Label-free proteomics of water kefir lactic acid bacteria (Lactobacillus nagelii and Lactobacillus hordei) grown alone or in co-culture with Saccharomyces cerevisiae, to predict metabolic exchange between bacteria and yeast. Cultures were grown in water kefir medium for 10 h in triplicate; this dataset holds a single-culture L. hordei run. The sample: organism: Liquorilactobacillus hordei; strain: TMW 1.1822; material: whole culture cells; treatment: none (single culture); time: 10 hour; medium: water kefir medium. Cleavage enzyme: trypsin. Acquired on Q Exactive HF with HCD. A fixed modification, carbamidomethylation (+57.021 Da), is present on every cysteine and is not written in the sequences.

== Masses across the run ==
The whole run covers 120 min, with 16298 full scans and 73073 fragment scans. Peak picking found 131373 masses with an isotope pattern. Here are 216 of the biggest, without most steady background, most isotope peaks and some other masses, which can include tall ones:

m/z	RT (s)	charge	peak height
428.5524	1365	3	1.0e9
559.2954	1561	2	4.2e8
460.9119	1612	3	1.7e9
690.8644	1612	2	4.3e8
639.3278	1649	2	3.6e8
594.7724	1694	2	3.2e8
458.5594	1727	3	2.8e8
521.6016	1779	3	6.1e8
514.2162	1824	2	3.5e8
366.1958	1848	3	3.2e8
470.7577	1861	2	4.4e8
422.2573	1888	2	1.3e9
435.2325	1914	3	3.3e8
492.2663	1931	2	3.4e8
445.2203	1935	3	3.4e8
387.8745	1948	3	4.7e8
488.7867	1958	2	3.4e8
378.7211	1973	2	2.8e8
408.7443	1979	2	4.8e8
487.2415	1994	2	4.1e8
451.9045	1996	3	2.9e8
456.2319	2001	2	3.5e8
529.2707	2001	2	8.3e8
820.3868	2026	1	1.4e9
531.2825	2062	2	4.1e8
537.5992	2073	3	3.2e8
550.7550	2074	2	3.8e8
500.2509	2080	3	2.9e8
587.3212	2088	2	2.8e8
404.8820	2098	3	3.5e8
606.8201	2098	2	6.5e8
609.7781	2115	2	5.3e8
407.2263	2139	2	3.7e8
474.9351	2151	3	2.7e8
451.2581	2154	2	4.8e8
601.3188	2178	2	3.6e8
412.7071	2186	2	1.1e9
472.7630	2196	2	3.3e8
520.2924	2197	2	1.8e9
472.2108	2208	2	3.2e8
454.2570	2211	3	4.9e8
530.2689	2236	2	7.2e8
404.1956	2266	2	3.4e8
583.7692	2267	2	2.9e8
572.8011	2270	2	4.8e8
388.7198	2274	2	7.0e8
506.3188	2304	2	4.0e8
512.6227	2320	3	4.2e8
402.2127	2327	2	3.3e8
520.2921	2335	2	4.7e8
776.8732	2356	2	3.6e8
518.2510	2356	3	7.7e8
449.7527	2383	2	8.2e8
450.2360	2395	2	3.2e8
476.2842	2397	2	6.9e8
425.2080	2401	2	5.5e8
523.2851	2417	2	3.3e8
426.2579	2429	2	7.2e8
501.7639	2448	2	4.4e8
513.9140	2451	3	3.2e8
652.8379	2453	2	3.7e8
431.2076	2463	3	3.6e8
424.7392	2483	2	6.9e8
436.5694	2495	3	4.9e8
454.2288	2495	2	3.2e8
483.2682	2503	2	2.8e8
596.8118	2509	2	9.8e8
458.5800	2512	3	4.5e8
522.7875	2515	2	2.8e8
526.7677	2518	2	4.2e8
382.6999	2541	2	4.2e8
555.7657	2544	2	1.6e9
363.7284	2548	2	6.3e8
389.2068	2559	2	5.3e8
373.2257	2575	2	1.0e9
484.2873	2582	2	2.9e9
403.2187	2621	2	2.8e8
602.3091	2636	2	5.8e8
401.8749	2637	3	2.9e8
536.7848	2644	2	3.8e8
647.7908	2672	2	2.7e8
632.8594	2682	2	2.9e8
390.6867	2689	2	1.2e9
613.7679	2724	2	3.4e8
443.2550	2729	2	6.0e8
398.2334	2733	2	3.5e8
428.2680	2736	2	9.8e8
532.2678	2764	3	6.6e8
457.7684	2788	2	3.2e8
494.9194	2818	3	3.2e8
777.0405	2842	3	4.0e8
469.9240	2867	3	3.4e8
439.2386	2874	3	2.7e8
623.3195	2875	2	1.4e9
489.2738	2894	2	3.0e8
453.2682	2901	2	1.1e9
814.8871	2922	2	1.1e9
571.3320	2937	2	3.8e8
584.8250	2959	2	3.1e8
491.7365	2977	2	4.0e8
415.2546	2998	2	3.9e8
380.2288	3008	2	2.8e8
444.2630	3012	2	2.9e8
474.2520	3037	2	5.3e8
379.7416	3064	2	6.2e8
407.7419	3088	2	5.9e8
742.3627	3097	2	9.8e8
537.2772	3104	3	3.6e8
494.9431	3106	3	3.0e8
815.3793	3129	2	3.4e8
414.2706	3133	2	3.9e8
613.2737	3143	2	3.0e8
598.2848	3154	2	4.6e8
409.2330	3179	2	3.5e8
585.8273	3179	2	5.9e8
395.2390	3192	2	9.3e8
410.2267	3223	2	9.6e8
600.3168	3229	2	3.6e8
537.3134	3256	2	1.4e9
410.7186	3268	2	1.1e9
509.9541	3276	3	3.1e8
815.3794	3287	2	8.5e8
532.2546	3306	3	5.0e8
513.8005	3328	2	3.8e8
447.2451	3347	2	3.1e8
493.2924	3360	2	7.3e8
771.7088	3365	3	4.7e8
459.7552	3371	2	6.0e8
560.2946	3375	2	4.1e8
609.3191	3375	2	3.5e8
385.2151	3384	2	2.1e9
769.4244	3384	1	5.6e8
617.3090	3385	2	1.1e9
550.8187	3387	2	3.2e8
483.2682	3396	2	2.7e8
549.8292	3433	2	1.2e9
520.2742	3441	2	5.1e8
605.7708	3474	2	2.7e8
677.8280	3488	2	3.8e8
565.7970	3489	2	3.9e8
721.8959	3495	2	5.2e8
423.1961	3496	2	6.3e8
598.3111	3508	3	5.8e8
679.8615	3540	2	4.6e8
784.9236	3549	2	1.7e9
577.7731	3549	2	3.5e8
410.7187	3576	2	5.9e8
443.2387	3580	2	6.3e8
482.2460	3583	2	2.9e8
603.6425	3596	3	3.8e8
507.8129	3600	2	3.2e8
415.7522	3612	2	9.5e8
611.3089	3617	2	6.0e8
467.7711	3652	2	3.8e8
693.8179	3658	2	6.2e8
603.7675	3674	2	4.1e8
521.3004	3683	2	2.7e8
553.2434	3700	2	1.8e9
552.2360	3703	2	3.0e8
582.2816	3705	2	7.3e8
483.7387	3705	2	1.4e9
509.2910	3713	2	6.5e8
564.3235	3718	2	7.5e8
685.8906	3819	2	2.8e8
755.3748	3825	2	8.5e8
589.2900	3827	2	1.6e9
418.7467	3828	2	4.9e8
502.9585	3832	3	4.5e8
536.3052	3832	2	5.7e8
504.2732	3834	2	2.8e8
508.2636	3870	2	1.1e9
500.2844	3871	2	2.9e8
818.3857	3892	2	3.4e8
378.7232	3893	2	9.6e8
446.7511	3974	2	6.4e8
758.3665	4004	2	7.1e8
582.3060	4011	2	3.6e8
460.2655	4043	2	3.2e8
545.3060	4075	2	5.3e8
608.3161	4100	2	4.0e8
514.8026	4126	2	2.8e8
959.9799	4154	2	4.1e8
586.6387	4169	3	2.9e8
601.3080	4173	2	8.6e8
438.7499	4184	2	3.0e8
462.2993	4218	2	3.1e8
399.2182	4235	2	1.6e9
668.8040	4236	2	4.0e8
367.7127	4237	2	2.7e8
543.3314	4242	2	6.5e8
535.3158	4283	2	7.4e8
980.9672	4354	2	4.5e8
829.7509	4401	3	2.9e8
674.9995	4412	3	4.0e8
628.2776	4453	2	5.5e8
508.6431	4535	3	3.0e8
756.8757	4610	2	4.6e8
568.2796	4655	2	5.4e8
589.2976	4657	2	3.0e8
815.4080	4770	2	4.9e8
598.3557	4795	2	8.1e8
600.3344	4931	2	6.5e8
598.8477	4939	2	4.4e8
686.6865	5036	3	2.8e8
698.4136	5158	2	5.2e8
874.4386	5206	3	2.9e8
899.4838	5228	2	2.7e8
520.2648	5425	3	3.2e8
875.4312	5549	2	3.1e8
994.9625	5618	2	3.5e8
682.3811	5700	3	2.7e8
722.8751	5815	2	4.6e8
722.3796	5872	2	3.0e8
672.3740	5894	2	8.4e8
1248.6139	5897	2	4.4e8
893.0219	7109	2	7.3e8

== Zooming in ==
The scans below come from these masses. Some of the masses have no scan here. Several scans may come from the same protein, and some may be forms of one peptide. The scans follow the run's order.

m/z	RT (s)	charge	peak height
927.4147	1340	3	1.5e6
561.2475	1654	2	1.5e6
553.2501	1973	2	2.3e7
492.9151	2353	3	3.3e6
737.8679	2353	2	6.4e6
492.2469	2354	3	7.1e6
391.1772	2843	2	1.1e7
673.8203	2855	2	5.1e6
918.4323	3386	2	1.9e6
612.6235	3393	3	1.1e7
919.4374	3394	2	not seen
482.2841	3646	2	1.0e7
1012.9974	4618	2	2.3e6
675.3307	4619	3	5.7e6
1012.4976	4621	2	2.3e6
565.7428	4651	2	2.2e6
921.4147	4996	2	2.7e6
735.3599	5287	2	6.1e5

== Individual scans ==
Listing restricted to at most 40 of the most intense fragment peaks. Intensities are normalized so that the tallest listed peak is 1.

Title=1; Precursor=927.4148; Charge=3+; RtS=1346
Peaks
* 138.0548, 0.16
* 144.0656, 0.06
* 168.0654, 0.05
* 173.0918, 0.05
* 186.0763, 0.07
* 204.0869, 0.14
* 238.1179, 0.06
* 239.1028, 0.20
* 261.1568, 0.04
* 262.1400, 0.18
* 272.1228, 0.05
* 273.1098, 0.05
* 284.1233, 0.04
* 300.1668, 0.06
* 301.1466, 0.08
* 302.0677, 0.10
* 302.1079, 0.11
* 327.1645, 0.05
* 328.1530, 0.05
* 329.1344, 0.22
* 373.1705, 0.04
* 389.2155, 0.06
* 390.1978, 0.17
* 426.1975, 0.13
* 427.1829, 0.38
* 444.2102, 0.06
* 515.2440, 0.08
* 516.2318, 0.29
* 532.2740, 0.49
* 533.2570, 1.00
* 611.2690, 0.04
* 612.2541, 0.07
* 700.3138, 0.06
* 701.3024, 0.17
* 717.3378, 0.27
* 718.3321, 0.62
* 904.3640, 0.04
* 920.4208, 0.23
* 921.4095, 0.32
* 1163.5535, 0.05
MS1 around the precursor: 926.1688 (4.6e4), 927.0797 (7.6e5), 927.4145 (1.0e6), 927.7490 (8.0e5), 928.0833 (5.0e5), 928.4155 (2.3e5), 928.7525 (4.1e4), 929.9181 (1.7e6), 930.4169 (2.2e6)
Possible identities: no peptide assigned

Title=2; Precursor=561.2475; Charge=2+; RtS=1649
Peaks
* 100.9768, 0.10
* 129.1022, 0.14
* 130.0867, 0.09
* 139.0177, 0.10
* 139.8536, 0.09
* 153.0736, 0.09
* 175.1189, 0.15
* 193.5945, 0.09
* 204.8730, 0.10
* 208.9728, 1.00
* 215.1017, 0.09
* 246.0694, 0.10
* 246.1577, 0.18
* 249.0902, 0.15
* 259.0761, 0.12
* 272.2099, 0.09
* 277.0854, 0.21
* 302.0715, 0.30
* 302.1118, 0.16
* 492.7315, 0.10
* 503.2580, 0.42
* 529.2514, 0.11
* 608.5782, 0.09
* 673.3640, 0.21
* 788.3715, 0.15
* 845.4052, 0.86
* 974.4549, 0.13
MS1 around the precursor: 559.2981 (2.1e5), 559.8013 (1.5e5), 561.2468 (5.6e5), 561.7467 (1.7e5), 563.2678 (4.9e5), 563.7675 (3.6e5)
Possible identities:
#1 M[Oxidation]EGDGIQEAR	very high, 99%
Source protein: Quinone-dependent D-lactate dehydrogenase (dld, A0A3Q8CZ26, Liquorilactobacillus hordei)
Explained peaks:
mz,ion
175.12,y1
246.16,y2
249.09,a2
259.08,b2-H2O
277.09,b2
503.26,y4
529.25,parent-CH4SO^2
673.36,y6
845.41,y8
974.45,y9

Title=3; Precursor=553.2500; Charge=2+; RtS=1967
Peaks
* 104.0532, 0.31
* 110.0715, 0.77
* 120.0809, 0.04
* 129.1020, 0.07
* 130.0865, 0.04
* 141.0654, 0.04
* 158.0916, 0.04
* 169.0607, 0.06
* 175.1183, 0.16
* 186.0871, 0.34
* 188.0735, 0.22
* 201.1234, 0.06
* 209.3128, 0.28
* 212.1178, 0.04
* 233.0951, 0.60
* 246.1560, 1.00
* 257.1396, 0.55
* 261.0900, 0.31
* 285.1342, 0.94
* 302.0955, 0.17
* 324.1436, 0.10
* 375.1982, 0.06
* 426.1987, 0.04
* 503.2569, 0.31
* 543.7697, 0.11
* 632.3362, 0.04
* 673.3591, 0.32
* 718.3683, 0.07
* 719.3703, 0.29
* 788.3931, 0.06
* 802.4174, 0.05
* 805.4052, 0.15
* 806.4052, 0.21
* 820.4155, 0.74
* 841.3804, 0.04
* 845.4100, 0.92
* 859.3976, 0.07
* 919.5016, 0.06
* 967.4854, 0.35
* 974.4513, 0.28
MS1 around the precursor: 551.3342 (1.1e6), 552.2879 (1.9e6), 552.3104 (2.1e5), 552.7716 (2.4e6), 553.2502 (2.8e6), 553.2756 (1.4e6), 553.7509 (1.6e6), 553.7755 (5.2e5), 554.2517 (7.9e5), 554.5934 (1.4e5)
Against scan 2, the neutral mass is about 15.99 Da lighter. Recurring here: that scan's y1, y2, y4, y6, y8 and y9. Shifted by that mass: scan 2's b2 to 261.09.
Possible identities:
#1 MEGDGIQEAR	very high, 99%
Source protein: Quinone-dependent D-lactate dehydrogenase (dld, A0A3Q8CZ26, Liquorilactobacillus hordei)
Explained peaks:
mz,ion
104.05,M immonium
158.09,y1-NH3
175.12,y1
233.10,a2
246.16,y2
261.09,b2
302.10,internal EGD
375.20,y3
503.26,y4
673.36,y6
788.39,y7
845.41,y8
974.45,y9

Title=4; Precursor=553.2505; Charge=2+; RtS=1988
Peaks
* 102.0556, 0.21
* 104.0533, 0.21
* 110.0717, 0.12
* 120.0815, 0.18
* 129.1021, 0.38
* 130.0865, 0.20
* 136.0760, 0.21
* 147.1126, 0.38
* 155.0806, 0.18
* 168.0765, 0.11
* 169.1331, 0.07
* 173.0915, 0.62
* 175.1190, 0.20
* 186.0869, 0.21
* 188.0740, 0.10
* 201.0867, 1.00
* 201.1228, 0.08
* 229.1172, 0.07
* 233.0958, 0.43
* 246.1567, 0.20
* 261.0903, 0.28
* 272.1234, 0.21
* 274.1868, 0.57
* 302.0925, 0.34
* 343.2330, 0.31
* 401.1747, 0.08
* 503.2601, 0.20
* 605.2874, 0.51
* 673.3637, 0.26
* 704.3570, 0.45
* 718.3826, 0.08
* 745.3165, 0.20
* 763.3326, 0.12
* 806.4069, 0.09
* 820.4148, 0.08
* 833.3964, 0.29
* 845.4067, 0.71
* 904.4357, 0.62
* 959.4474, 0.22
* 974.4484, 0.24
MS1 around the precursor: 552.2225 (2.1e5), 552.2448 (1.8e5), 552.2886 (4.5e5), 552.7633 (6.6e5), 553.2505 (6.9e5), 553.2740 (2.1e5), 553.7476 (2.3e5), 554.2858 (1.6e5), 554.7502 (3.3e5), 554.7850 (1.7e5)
The same precursor as scan 3 and at about the same time. Shared peaks include scan 3's b2, y1, y2, y4, y6, y8 and y9.
Possible identities:
#1 MEGDGIQEAR	very high, 99%
Source protein: Quinone-dependent D-lactate dehydrogenase (dld, A0A3Q8CZ26, Liquorilactobacillus hordei)
Explained peaks:
mz,ion
102.06,E immonium
104.05,M immonium
175.12,y1
233.10,a2
246.16,y2
261.09,b2
503.26,y4
673.36,y6
845.41,y8
974.45,y9

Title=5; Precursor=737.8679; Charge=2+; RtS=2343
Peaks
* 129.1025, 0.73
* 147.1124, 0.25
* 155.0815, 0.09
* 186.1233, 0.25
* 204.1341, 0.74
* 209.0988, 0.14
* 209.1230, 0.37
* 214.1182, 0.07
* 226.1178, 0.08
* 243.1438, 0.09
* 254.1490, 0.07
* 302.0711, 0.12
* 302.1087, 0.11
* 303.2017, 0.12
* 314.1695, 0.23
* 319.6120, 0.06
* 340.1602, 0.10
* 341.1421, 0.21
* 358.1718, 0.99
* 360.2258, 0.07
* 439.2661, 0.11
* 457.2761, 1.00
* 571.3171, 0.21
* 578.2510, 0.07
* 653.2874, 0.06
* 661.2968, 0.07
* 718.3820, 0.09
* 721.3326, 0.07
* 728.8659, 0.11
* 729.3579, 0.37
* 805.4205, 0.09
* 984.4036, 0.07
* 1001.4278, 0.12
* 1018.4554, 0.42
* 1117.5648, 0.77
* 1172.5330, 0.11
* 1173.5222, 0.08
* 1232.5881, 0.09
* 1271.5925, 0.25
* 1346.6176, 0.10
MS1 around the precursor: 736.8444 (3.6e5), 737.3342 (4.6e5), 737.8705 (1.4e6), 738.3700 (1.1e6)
Possible identities:
#1 KNDPTNSFNPGVGK	very high, 99%
Source protein: Quinone-dependent D-lactate dehydrogenase (dld, A0A3Q8CZ26, Liquorilactobacillus hordei)
Explained peaks:
mz,ion
129.10,y1-H2O
147.11,y1
155.08,internal PG
186.12,y2-H2O
204.13,y2
214.12,internal GVG
226.12,b2-NH3
243.14,b2
254.15,internal PGV
303.20,y3
340.16,b3-H2O
341.14,b3-NH3
358.17,b3
360.23,y4
457.28,y5
571.32,y6
578.25,b11-NH3^2
653.29,b6-NH3
661.30,internal PTNSFN
718.38,y7
728.87,parent-H2O^2
729.36,parent-NH3^2
805.42,y8
1001.43,b9-NH3
1018.46,b9
1117.56,y11
1172.53,b11
1232.59,y12
1271.59,b12
1346.62,y13

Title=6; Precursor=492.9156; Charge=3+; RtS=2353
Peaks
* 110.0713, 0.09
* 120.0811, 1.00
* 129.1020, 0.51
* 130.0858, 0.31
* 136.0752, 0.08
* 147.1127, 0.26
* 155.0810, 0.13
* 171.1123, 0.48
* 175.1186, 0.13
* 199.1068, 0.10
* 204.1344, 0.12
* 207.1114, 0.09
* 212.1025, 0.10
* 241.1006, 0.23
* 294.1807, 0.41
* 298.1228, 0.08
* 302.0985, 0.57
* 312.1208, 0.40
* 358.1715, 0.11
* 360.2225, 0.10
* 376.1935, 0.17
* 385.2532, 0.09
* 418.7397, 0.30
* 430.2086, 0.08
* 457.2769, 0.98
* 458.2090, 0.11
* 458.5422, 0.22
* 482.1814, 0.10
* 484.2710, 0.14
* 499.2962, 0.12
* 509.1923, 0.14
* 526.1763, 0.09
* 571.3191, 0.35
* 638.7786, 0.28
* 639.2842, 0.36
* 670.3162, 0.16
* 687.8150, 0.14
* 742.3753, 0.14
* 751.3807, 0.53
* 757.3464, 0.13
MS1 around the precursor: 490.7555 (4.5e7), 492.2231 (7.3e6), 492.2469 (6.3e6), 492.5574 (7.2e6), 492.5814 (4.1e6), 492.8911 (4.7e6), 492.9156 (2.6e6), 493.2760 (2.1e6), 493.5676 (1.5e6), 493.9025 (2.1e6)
Possible identities:
#1 KNDPTNSFNPGVGK via the M+2 peak	very high, 99%
Source protein: Quinone-dependent D-lactate dehydrogenase (dld, A0A3Q8CZ26, Liquorilactobacillus hordei)
Explained peaks:
mz,ion
120.08,F immonium
129.10,y1-H2O
130.09,y1-NH3
147.11,y1
204.13,y2
358.17,b3
360.22,y4
457.28,y5
571.32,y6
670.32,b6
757.35,b7

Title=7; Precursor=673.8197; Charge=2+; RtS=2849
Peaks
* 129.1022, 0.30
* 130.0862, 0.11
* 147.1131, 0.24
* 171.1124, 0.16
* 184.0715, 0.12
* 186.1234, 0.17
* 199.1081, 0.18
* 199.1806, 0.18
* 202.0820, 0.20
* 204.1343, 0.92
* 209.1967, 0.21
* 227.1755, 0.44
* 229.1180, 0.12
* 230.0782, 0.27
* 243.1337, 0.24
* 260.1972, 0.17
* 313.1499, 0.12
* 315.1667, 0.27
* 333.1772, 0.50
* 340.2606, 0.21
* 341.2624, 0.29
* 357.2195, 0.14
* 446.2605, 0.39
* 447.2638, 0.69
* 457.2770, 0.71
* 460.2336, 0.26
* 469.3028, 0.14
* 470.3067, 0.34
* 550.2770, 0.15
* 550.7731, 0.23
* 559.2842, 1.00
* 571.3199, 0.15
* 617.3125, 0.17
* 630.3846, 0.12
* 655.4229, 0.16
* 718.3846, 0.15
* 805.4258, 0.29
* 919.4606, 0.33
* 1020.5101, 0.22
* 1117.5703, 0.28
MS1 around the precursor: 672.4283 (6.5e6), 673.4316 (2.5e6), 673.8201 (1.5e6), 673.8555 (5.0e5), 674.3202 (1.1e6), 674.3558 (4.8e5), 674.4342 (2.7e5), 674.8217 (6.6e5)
Compared with scan 5, the neutral mass is about 128.10 Da lighter. The peaks in common include that scan's y1, y2, y5, y6, y7, y8 and y11. Moved by the same mass: that scan's b3 to 230.08 (b2 here).
Possible identities:
#1 NDPTNSFNPGVGK	very high, 99%
Source protein: Quinone-dependent D-lactate dehydrogenase (dld, A0A3Q8CZ26, Liquorilactobacillus hordei)
Explained peaks:
mz,ion
129.10,y1-H2O
130.09,y1-NH3
147.11,y1
171.11,internal PT-CO
186.12,y2-H2O
199.11,internal PT
202.08,a2
204.13,y2
230.08,b2
313.15,internal PTN
457.28,y5
460.23,y9^2
550.28,y11-H2O^2
550.77,y11-NH3^2
559.28,y11^2
571.32,y6
718.38,y7
805.43,y8
919.46,y9
1020.51,y10
1117.57,y11

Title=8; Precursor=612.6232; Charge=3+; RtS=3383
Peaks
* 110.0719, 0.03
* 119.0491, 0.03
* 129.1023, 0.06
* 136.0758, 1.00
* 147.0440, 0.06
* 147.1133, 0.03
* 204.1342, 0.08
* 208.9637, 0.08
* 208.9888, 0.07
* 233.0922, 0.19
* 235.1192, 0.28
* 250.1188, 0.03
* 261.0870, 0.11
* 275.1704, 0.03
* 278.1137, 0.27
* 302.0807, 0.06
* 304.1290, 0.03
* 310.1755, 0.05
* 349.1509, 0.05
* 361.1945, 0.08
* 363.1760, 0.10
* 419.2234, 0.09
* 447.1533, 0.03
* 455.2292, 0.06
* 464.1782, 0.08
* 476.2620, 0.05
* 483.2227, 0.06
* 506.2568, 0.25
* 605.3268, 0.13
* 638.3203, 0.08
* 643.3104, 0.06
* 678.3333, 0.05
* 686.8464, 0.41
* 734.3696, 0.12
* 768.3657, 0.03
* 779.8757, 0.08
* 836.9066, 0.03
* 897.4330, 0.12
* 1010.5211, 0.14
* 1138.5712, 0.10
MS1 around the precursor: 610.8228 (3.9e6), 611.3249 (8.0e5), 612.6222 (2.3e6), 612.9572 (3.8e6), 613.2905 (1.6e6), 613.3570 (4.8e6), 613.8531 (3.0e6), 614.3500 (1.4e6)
Possible identities:
#1 YNADPHQLYEVSGSAGK	very high, 99%
Source protein: Quinone-dependent D-lactate dehydrogenase (dld, A0A3Q8CZ26, Liquorilactobacillus hordei)
Explained peaks:
mz,ion
110.07,H immonium
129.10,y1-H2O
136.08,Y immonium
147.11,y1
204.13,y2
235.12,internal PH
250.12,a2
261.09,b2-NH3
275.17,y3
278.11,b2
349.15,b3
363.18,internal PHQ
419.22,y5
447.15,b4-NH3
464.18,b4
476.26,internal PHQL
506.26,y6
605.33,y7
638.32,y12^2
678.33,y13-NH3^2
686.85,y13^2
734.37,y8
768.37,internal PHQLYE
779.88,y15^2
836.91,y16^2
897.43,y9
1010.52,y10
1138.57,y11

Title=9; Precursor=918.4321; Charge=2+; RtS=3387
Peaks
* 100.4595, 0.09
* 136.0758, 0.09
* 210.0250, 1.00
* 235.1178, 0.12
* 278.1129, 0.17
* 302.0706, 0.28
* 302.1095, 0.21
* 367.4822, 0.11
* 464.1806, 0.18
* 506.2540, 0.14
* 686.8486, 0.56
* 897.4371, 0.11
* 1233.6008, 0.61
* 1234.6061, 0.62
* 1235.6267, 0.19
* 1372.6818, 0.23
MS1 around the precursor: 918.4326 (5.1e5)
The same neutral mass as scan 8, at another charge and at about the same time. Shared peaks include scan 8's b2, b4, y6, y9 and y13^2.
Possible identities:
#1 YNADPHQLYEVSGSAGK	high, 90%
Source protein: Quinone-dependent D-lactate dehydrogenase (dld, A0A3Q8CZ26, Liquorilactobacillus hordei)
Explained peaks:
mz,ion
136.08,Y immonium
278.11,b2
464.18,b4
506.25,y6
686.85,y13^2
897.44,y9
1372.68,y13

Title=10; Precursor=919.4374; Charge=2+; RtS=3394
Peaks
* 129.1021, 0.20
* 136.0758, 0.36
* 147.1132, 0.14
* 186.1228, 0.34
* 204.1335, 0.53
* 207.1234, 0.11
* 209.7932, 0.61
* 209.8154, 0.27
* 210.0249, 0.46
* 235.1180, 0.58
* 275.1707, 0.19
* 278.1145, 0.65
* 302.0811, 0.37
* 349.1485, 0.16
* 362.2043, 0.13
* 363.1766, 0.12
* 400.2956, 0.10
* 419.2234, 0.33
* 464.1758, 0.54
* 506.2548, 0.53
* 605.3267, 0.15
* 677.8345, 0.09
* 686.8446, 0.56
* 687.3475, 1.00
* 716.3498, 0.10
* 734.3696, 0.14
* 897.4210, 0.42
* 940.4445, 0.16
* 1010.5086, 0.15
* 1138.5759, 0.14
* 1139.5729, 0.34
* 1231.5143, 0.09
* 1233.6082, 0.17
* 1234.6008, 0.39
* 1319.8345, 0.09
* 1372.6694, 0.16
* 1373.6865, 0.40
Possible identities:
#1 YNADPHQLYEVSGSAGK via the M+2 peak	very high, 99%
Source protein: Quinone-dependent D-lactate dehydrogenase (dld, A0A3Q8CZ26, Liquorilactobacillus hordei)
Explained peaks:
mz,ion
129.10,y1-H2O
136.08,Y immonium
147.11,y1
186.12,y2-H2O
204.13,y2
207.12,internal PH-CO
235.12,internal PH
275.17,y3
278.11,b2
349.15,b3
362.20,y4
363.18,internal PHQ
419.22,y5
464.18,b4
506.25,y6
605.33,y7
677.83,y13-H2O^2
686.84,y13^2
687.35,y13^2 isotope
716.35,y8-H2O
734.37,y8
897.42,y9
1010.51,y10
1138.58,y11
1139.57,y11 isotope
1231.51,b10
1372.67,y13

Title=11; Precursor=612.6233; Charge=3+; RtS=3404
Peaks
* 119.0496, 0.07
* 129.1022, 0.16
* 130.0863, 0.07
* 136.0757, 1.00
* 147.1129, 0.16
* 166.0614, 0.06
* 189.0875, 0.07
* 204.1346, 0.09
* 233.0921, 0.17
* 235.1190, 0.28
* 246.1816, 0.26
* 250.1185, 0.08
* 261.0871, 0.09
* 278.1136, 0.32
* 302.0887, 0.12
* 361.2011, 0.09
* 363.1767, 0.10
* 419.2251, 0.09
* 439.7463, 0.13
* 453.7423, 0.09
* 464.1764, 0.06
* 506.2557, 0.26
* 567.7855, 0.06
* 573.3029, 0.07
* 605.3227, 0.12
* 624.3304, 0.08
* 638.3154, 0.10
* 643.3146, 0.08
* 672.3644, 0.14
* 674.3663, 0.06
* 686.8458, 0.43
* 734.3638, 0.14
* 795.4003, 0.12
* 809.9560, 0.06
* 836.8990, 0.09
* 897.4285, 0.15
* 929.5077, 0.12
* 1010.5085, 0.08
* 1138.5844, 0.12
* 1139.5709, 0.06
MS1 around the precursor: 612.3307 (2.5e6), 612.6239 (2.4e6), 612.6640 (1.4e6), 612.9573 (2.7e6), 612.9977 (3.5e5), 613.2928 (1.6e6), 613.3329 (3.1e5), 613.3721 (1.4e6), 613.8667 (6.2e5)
Same precursor as scan 8 and at about the same time. The peaks in common include that scan's y7, y8, y9, y10, y11, y12^2, y13^2 and y16^2.
Possible identities:
#1 YNADPHQLYEVSGSAGK	very high, 99%
Source protein: Quinone-dependent D-lactate dehydrogenase (dld, A0A3Q8CZ26, Liquorilactobacillus hordei)
Explained peaks:
mz,ion
129.10,y1-H2O
130.09,y1-NH3
136.08,Y immonium
147.11,y1
204.13,y2
235.12,internal PH
250.12,a2
261.09,b2-NH3
278.11,b2
363.18,internal PHQ
419.23,y5
464.18,b4
506.26,y6
605.32,y7
638.32,y12^2
686.85,y13^2
734.36,y8
836.90,y16^2
897.43,y9
1010.51,y10
1138.58,y11

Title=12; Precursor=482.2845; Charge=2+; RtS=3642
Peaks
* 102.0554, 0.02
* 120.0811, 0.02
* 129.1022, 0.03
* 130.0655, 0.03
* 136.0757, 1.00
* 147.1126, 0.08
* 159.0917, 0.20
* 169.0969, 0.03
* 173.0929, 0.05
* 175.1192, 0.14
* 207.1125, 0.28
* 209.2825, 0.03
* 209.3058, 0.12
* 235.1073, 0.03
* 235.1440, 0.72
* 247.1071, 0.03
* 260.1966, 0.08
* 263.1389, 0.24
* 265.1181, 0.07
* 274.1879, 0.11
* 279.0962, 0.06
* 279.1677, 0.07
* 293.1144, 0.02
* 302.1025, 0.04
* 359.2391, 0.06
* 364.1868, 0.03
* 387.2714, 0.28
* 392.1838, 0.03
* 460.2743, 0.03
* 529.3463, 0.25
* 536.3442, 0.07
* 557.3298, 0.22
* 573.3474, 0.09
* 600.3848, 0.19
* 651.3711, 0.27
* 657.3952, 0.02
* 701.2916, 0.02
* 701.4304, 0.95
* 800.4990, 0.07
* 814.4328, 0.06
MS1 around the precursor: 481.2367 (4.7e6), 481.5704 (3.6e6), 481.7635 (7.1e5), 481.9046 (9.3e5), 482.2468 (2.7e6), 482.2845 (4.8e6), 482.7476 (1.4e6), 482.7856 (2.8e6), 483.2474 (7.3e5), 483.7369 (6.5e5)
Possible identities:
#1 YVTAGIAIR	very high, 99%
Source protein: Quinone-dependent D-lactate dehydrogenase (dld, A0A3Q8CZ26, Liquorilactobacillus hordei)
Explained peaks:
mz,ion
136.08,Y immonium
173.09,internal TA
175.12,y1
235.14,a2
263.14,b2
359.24,y3
364.19,b3
529.35,y5
600.38,y6
701.43,y7
800.50,y8

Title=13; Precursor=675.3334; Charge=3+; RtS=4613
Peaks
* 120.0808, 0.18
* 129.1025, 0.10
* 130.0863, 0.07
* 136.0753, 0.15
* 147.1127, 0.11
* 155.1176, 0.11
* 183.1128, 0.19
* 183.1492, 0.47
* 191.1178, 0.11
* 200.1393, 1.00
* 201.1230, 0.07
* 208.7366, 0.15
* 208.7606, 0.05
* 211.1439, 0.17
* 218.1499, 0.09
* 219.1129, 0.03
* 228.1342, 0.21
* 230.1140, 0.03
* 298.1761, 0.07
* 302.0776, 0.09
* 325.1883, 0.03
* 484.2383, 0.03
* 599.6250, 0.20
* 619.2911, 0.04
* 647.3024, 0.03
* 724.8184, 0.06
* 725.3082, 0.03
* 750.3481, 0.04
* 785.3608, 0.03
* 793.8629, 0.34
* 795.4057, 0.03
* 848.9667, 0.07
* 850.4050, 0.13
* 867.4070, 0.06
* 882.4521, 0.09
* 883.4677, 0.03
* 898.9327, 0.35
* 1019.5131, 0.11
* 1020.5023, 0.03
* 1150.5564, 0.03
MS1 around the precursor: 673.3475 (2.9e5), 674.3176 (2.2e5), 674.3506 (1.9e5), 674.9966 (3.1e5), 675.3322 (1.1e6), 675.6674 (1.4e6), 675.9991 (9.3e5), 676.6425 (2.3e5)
Possible identities:
#1 NLPISGEYMHSEAYTLAK	very high, 99%
Source protein: Quinone-dependent D-lactate dehydrogenase (dld, A0A3Q8CZ26, Liquorilactobacillus hordei)
Explained peaks:
mz,ion
129.10,y1-H2O
130.09,y1-NH3
136.08,Y immonium
147.11,y1
183.15,internal LP-CO
200.14,a2
201.12,y2-NH3
211.14,internal LP
218.15,y2
228.13,b2
298.18,y5^2
325.19,b3
484.24,internal PISGE
599.63,y16^3
647.30,internal PISGEY
750.35,y13^2
793.86,y14^2
850.41,y15^2
882.45,y8
898.93,y16^2
1019.51,y9
1150.56,y10

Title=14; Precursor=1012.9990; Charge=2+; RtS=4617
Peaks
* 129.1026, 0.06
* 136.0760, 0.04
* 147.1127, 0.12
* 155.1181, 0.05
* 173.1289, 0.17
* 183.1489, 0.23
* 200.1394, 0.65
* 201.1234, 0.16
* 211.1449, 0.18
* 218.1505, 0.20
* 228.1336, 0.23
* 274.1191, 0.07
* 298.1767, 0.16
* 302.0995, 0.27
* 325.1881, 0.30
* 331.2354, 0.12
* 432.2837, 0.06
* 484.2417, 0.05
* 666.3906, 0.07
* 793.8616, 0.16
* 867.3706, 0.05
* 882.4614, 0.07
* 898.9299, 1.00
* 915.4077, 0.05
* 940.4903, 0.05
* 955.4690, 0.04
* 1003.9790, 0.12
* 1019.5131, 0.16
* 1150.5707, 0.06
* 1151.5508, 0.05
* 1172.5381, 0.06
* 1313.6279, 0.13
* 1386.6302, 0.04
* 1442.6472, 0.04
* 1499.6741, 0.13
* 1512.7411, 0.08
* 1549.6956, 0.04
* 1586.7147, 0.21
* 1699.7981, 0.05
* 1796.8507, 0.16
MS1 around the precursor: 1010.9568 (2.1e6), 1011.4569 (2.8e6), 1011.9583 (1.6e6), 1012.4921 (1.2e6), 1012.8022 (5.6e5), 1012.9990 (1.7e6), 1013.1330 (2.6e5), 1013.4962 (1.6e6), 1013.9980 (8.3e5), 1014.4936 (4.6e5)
Possible identities:
#1 NLPISGEYMHSEAYTLAK via the M+1 peak	very high, 99%
Source protein: Quinone-dependent D-lactate dehydrogenase (dld, A0A3Q8CZ26, Liquorilactobacillus hordei)
Explained peaks:
mz,ion
129.10,y1-H2O
136.08,Y immonium
147.11,y1
183.15,internal LP-CO
200.14,a2
201.12,y2-NH3
211.14,internal LP
218.15,y2
228.13,b2
298.18,internal PIS
325.19,b3
331.24,y3
432.28,y4
484.24,internal PISGE
666.39,y6
793.86,y14^2
882.46,y8
898.93,y16^2
955.47,y17^2
1003.98,parent-NH3^2
1019.51,y9
1150.57,y10
1313.63,y11
1442.65,y12
1499.67,y13
1586.71,y14
1699.80,y15
1796.85,y16

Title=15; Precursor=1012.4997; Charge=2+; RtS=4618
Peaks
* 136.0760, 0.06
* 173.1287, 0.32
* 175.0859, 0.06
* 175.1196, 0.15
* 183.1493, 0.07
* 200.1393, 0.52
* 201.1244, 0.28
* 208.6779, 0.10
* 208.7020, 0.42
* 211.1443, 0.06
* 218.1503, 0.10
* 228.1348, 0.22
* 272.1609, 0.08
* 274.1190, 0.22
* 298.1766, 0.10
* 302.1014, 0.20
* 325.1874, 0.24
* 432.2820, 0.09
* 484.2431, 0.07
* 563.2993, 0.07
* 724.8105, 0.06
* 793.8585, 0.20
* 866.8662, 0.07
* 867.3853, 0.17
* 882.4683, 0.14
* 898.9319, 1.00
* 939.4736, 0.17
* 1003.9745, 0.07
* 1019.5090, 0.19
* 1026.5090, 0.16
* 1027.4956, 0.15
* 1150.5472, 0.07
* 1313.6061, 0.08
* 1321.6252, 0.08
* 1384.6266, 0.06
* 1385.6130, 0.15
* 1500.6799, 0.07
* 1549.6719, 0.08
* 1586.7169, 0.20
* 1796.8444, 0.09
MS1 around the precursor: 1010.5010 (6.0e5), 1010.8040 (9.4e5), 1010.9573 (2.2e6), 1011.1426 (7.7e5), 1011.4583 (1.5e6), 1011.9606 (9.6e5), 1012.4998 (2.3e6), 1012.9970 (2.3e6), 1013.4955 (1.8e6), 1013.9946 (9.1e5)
The same neutral mass as scan 13, in a different charge state and at about the same time. The peaks in common include that scan's b2, b3, y2, y8, y9, y10, y14^2 and y16^2.
Possible identities:
#1 NLPISGEYMHSEAYTLAK	high, 90%
Source protein: Quinone-dependent D-lactate dehydrogenase (dld, A0A3Q8CZ26, Liquorilactobacillus hordei)
Explained peaks:
mz,ion
136.08,Y immonium
183.15,internal LP-CO
200.14,a2
201.12,y2-NH3
211.14,internal LP
218.15,y2
228.13,b2
298.18,internal PIS
325.19,b3
432.28,y4
484.24,internal PISGE
793.86,y14^2
882.47,y8
898.93,y16^2
1003.97,parent-NH3^2
1019.51,y9
1150.55,y10
1313.61,y11
1586.72,y14
1796.84,y16

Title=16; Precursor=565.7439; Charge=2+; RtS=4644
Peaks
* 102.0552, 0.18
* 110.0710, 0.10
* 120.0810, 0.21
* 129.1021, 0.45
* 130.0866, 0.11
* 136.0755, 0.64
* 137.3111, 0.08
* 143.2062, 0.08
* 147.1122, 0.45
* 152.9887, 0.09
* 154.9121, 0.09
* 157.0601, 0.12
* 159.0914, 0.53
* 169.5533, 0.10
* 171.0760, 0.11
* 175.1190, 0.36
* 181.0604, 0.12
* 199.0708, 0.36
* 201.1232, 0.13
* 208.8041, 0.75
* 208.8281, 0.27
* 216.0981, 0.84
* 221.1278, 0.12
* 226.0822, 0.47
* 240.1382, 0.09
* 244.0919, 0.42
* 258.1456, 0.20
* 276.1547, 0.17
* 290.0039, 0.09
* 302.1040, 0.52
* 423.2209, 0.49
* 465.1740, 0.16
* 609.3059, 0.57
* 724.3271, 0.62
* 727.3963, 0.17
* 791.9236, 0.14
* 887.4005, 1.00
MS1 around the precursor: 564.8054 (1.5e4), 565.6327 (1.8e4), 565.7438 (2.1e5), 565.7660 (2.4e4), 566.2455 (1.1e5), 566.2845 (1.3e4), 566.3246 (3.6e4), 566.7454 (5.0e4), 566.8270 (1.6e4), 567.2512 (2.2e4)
Possible identities:
#1 NEYDWFEK	very high, 99%
Source protein: Quinone-dependent D-lactate dehydrogenase (dld, A0A3Q8CZ26, Liquorilactobacillus hordei)
Explained peaks:
mz,ion
102.06,E immonium
120.08,F immonium
129.10,y1-H2O
130.09,y1-NH3
136.08,Y immonium
147.11,y1
159.09,W immonium
216.10,a2
226.08,b2-H2O
244.09,b2
258.15,y2-H2O
276.15,y2
423.22,y3
465.17,internal YDW
609.31,y4
724.33,y5

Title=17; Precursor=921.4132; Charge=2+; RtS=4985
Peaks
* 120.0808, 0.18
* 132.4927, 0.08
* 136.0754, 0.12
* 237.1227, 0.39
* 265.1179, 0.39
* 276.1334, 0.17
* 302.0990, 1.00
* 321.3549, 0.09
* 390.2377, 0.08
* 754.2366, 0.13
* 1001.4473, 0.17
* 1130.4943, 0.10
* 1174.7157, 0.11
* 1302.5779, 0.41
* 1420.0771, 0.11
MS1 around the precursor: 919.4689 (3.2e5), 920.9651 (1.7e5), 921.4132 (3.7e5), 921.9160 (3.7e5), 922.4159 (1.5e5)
Possible identities:
#1 TYFQTAEGDYFEATAK	high, 90%
Source protein: Quinone-dependent D-lactate dehydrogenase (dld, A0A3Q8CZ26, Liquorilactobacillus hordei)
Explained peaks:
mz,ion
120.08,F immonium
136.08,Y immonium
237.12,a2
265.12,b2
276.13,internal FQ
302.10,internal EGD
390.24,y4
1001.45,y9
1130.49,y10
1302.58,y12

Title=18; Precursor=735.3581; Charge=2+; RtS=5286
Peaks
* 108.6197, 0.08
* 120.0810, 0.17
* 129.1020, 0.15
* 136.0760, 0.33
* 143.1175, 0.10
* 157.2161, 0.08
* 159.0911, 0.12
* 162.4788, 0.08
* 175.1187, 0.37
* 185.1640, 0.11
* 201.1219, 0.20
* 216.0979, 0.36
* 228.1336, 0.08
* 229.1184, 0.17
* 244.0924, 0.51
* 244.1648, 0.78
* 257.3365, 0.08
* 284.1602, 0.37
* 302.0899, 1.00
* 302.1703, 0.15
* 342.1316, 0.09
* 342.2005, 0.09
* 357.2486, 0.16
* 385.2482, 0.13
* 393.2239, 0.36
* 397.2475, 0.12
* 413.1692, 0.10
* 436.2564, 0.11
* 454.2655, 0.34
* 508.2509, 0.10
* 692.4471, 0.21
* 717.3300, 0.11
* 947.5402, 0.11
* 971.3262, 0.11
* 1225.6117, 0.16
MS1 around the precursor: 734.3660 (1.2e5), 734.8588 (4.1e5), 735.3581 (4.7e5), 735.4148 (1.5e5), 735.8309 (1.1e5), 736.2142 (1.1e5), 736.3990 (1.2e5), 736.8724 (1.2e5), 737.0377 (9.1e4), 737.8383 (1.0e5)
Possible identities:
#1 NEYDWFEKLPK via the M+1 peak	moderate, 65%
Source protein: Quinone-dependent D-lactate dehydrogenase (dld, A0A3Q8CZ26, Liquorilactobacillus hordei), if the peptide is right
Explained peaks:
mz,ion
120.08,F immonium
129.10,y1-H2O
136.08,Y immonium
159.09,W immonium
216.10,a2
244.09,b2
244.16,y2
357.25,y3
947.54,y7
1225.61,y9

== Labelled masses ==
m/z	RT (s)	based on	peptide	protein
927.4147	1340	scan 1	unassigned	-
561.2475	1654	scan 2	M[Oxidation]EGDGIQEAR	dld
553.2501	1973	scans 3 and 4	MEGDGIQEAR	dld
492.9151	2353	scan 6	KNDPTNSFNPGVGK via the M+2 peak	dld
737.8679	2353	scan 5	KNDPTNSFNPGVGK	dld
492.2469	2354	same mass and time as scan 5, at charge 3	KNDPTNSFNPGVGK	dld
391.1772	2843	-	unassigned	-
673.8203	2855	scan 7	NDPTNSFNPGVGK	dld
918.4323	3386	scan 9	YNADPHQLYEVSGSAGK	dld
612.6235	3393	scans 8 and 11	YNADPHQLYEVSGSAGK	dld
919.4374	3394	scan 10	YNADPHQLYEVSGSAGK via the M+2 peak	dld
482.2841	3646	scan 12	YVTAGIAIR	dld
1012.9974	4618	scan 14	NLPISGEYMHSEAYTLAK via the M+1 peak	dld
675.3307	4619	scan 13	NLPISGEYMHSEAYTLAK	dld
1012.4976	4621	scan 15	NLPISGEYMHSEAYTLAK	dld
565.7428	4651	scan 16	NEYDWFEK	dld
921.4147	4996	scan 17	TYFQTAEGDYFEATAK	dld
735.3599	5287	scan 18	NEYDWFEKLPK via the M+1 peak (uncertain)	dld, if the peptide is right

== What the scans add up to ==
- Scans 2, 3, 4, 5, 6, 7, 8, 9, 10, 11, 12, 13, 14, 15, 16 and 17: 8 peptides of Quinone-dependent D-lactate dehydrogenase (dld, A0A3Q8CZ26, Liquorilactobacillus hordei). These scans cover residues 233-249, 292-309, 386-395, 400-415, 425-433, 455-462 and 537-550 of its 560 residues. Scan 18 may belong here too.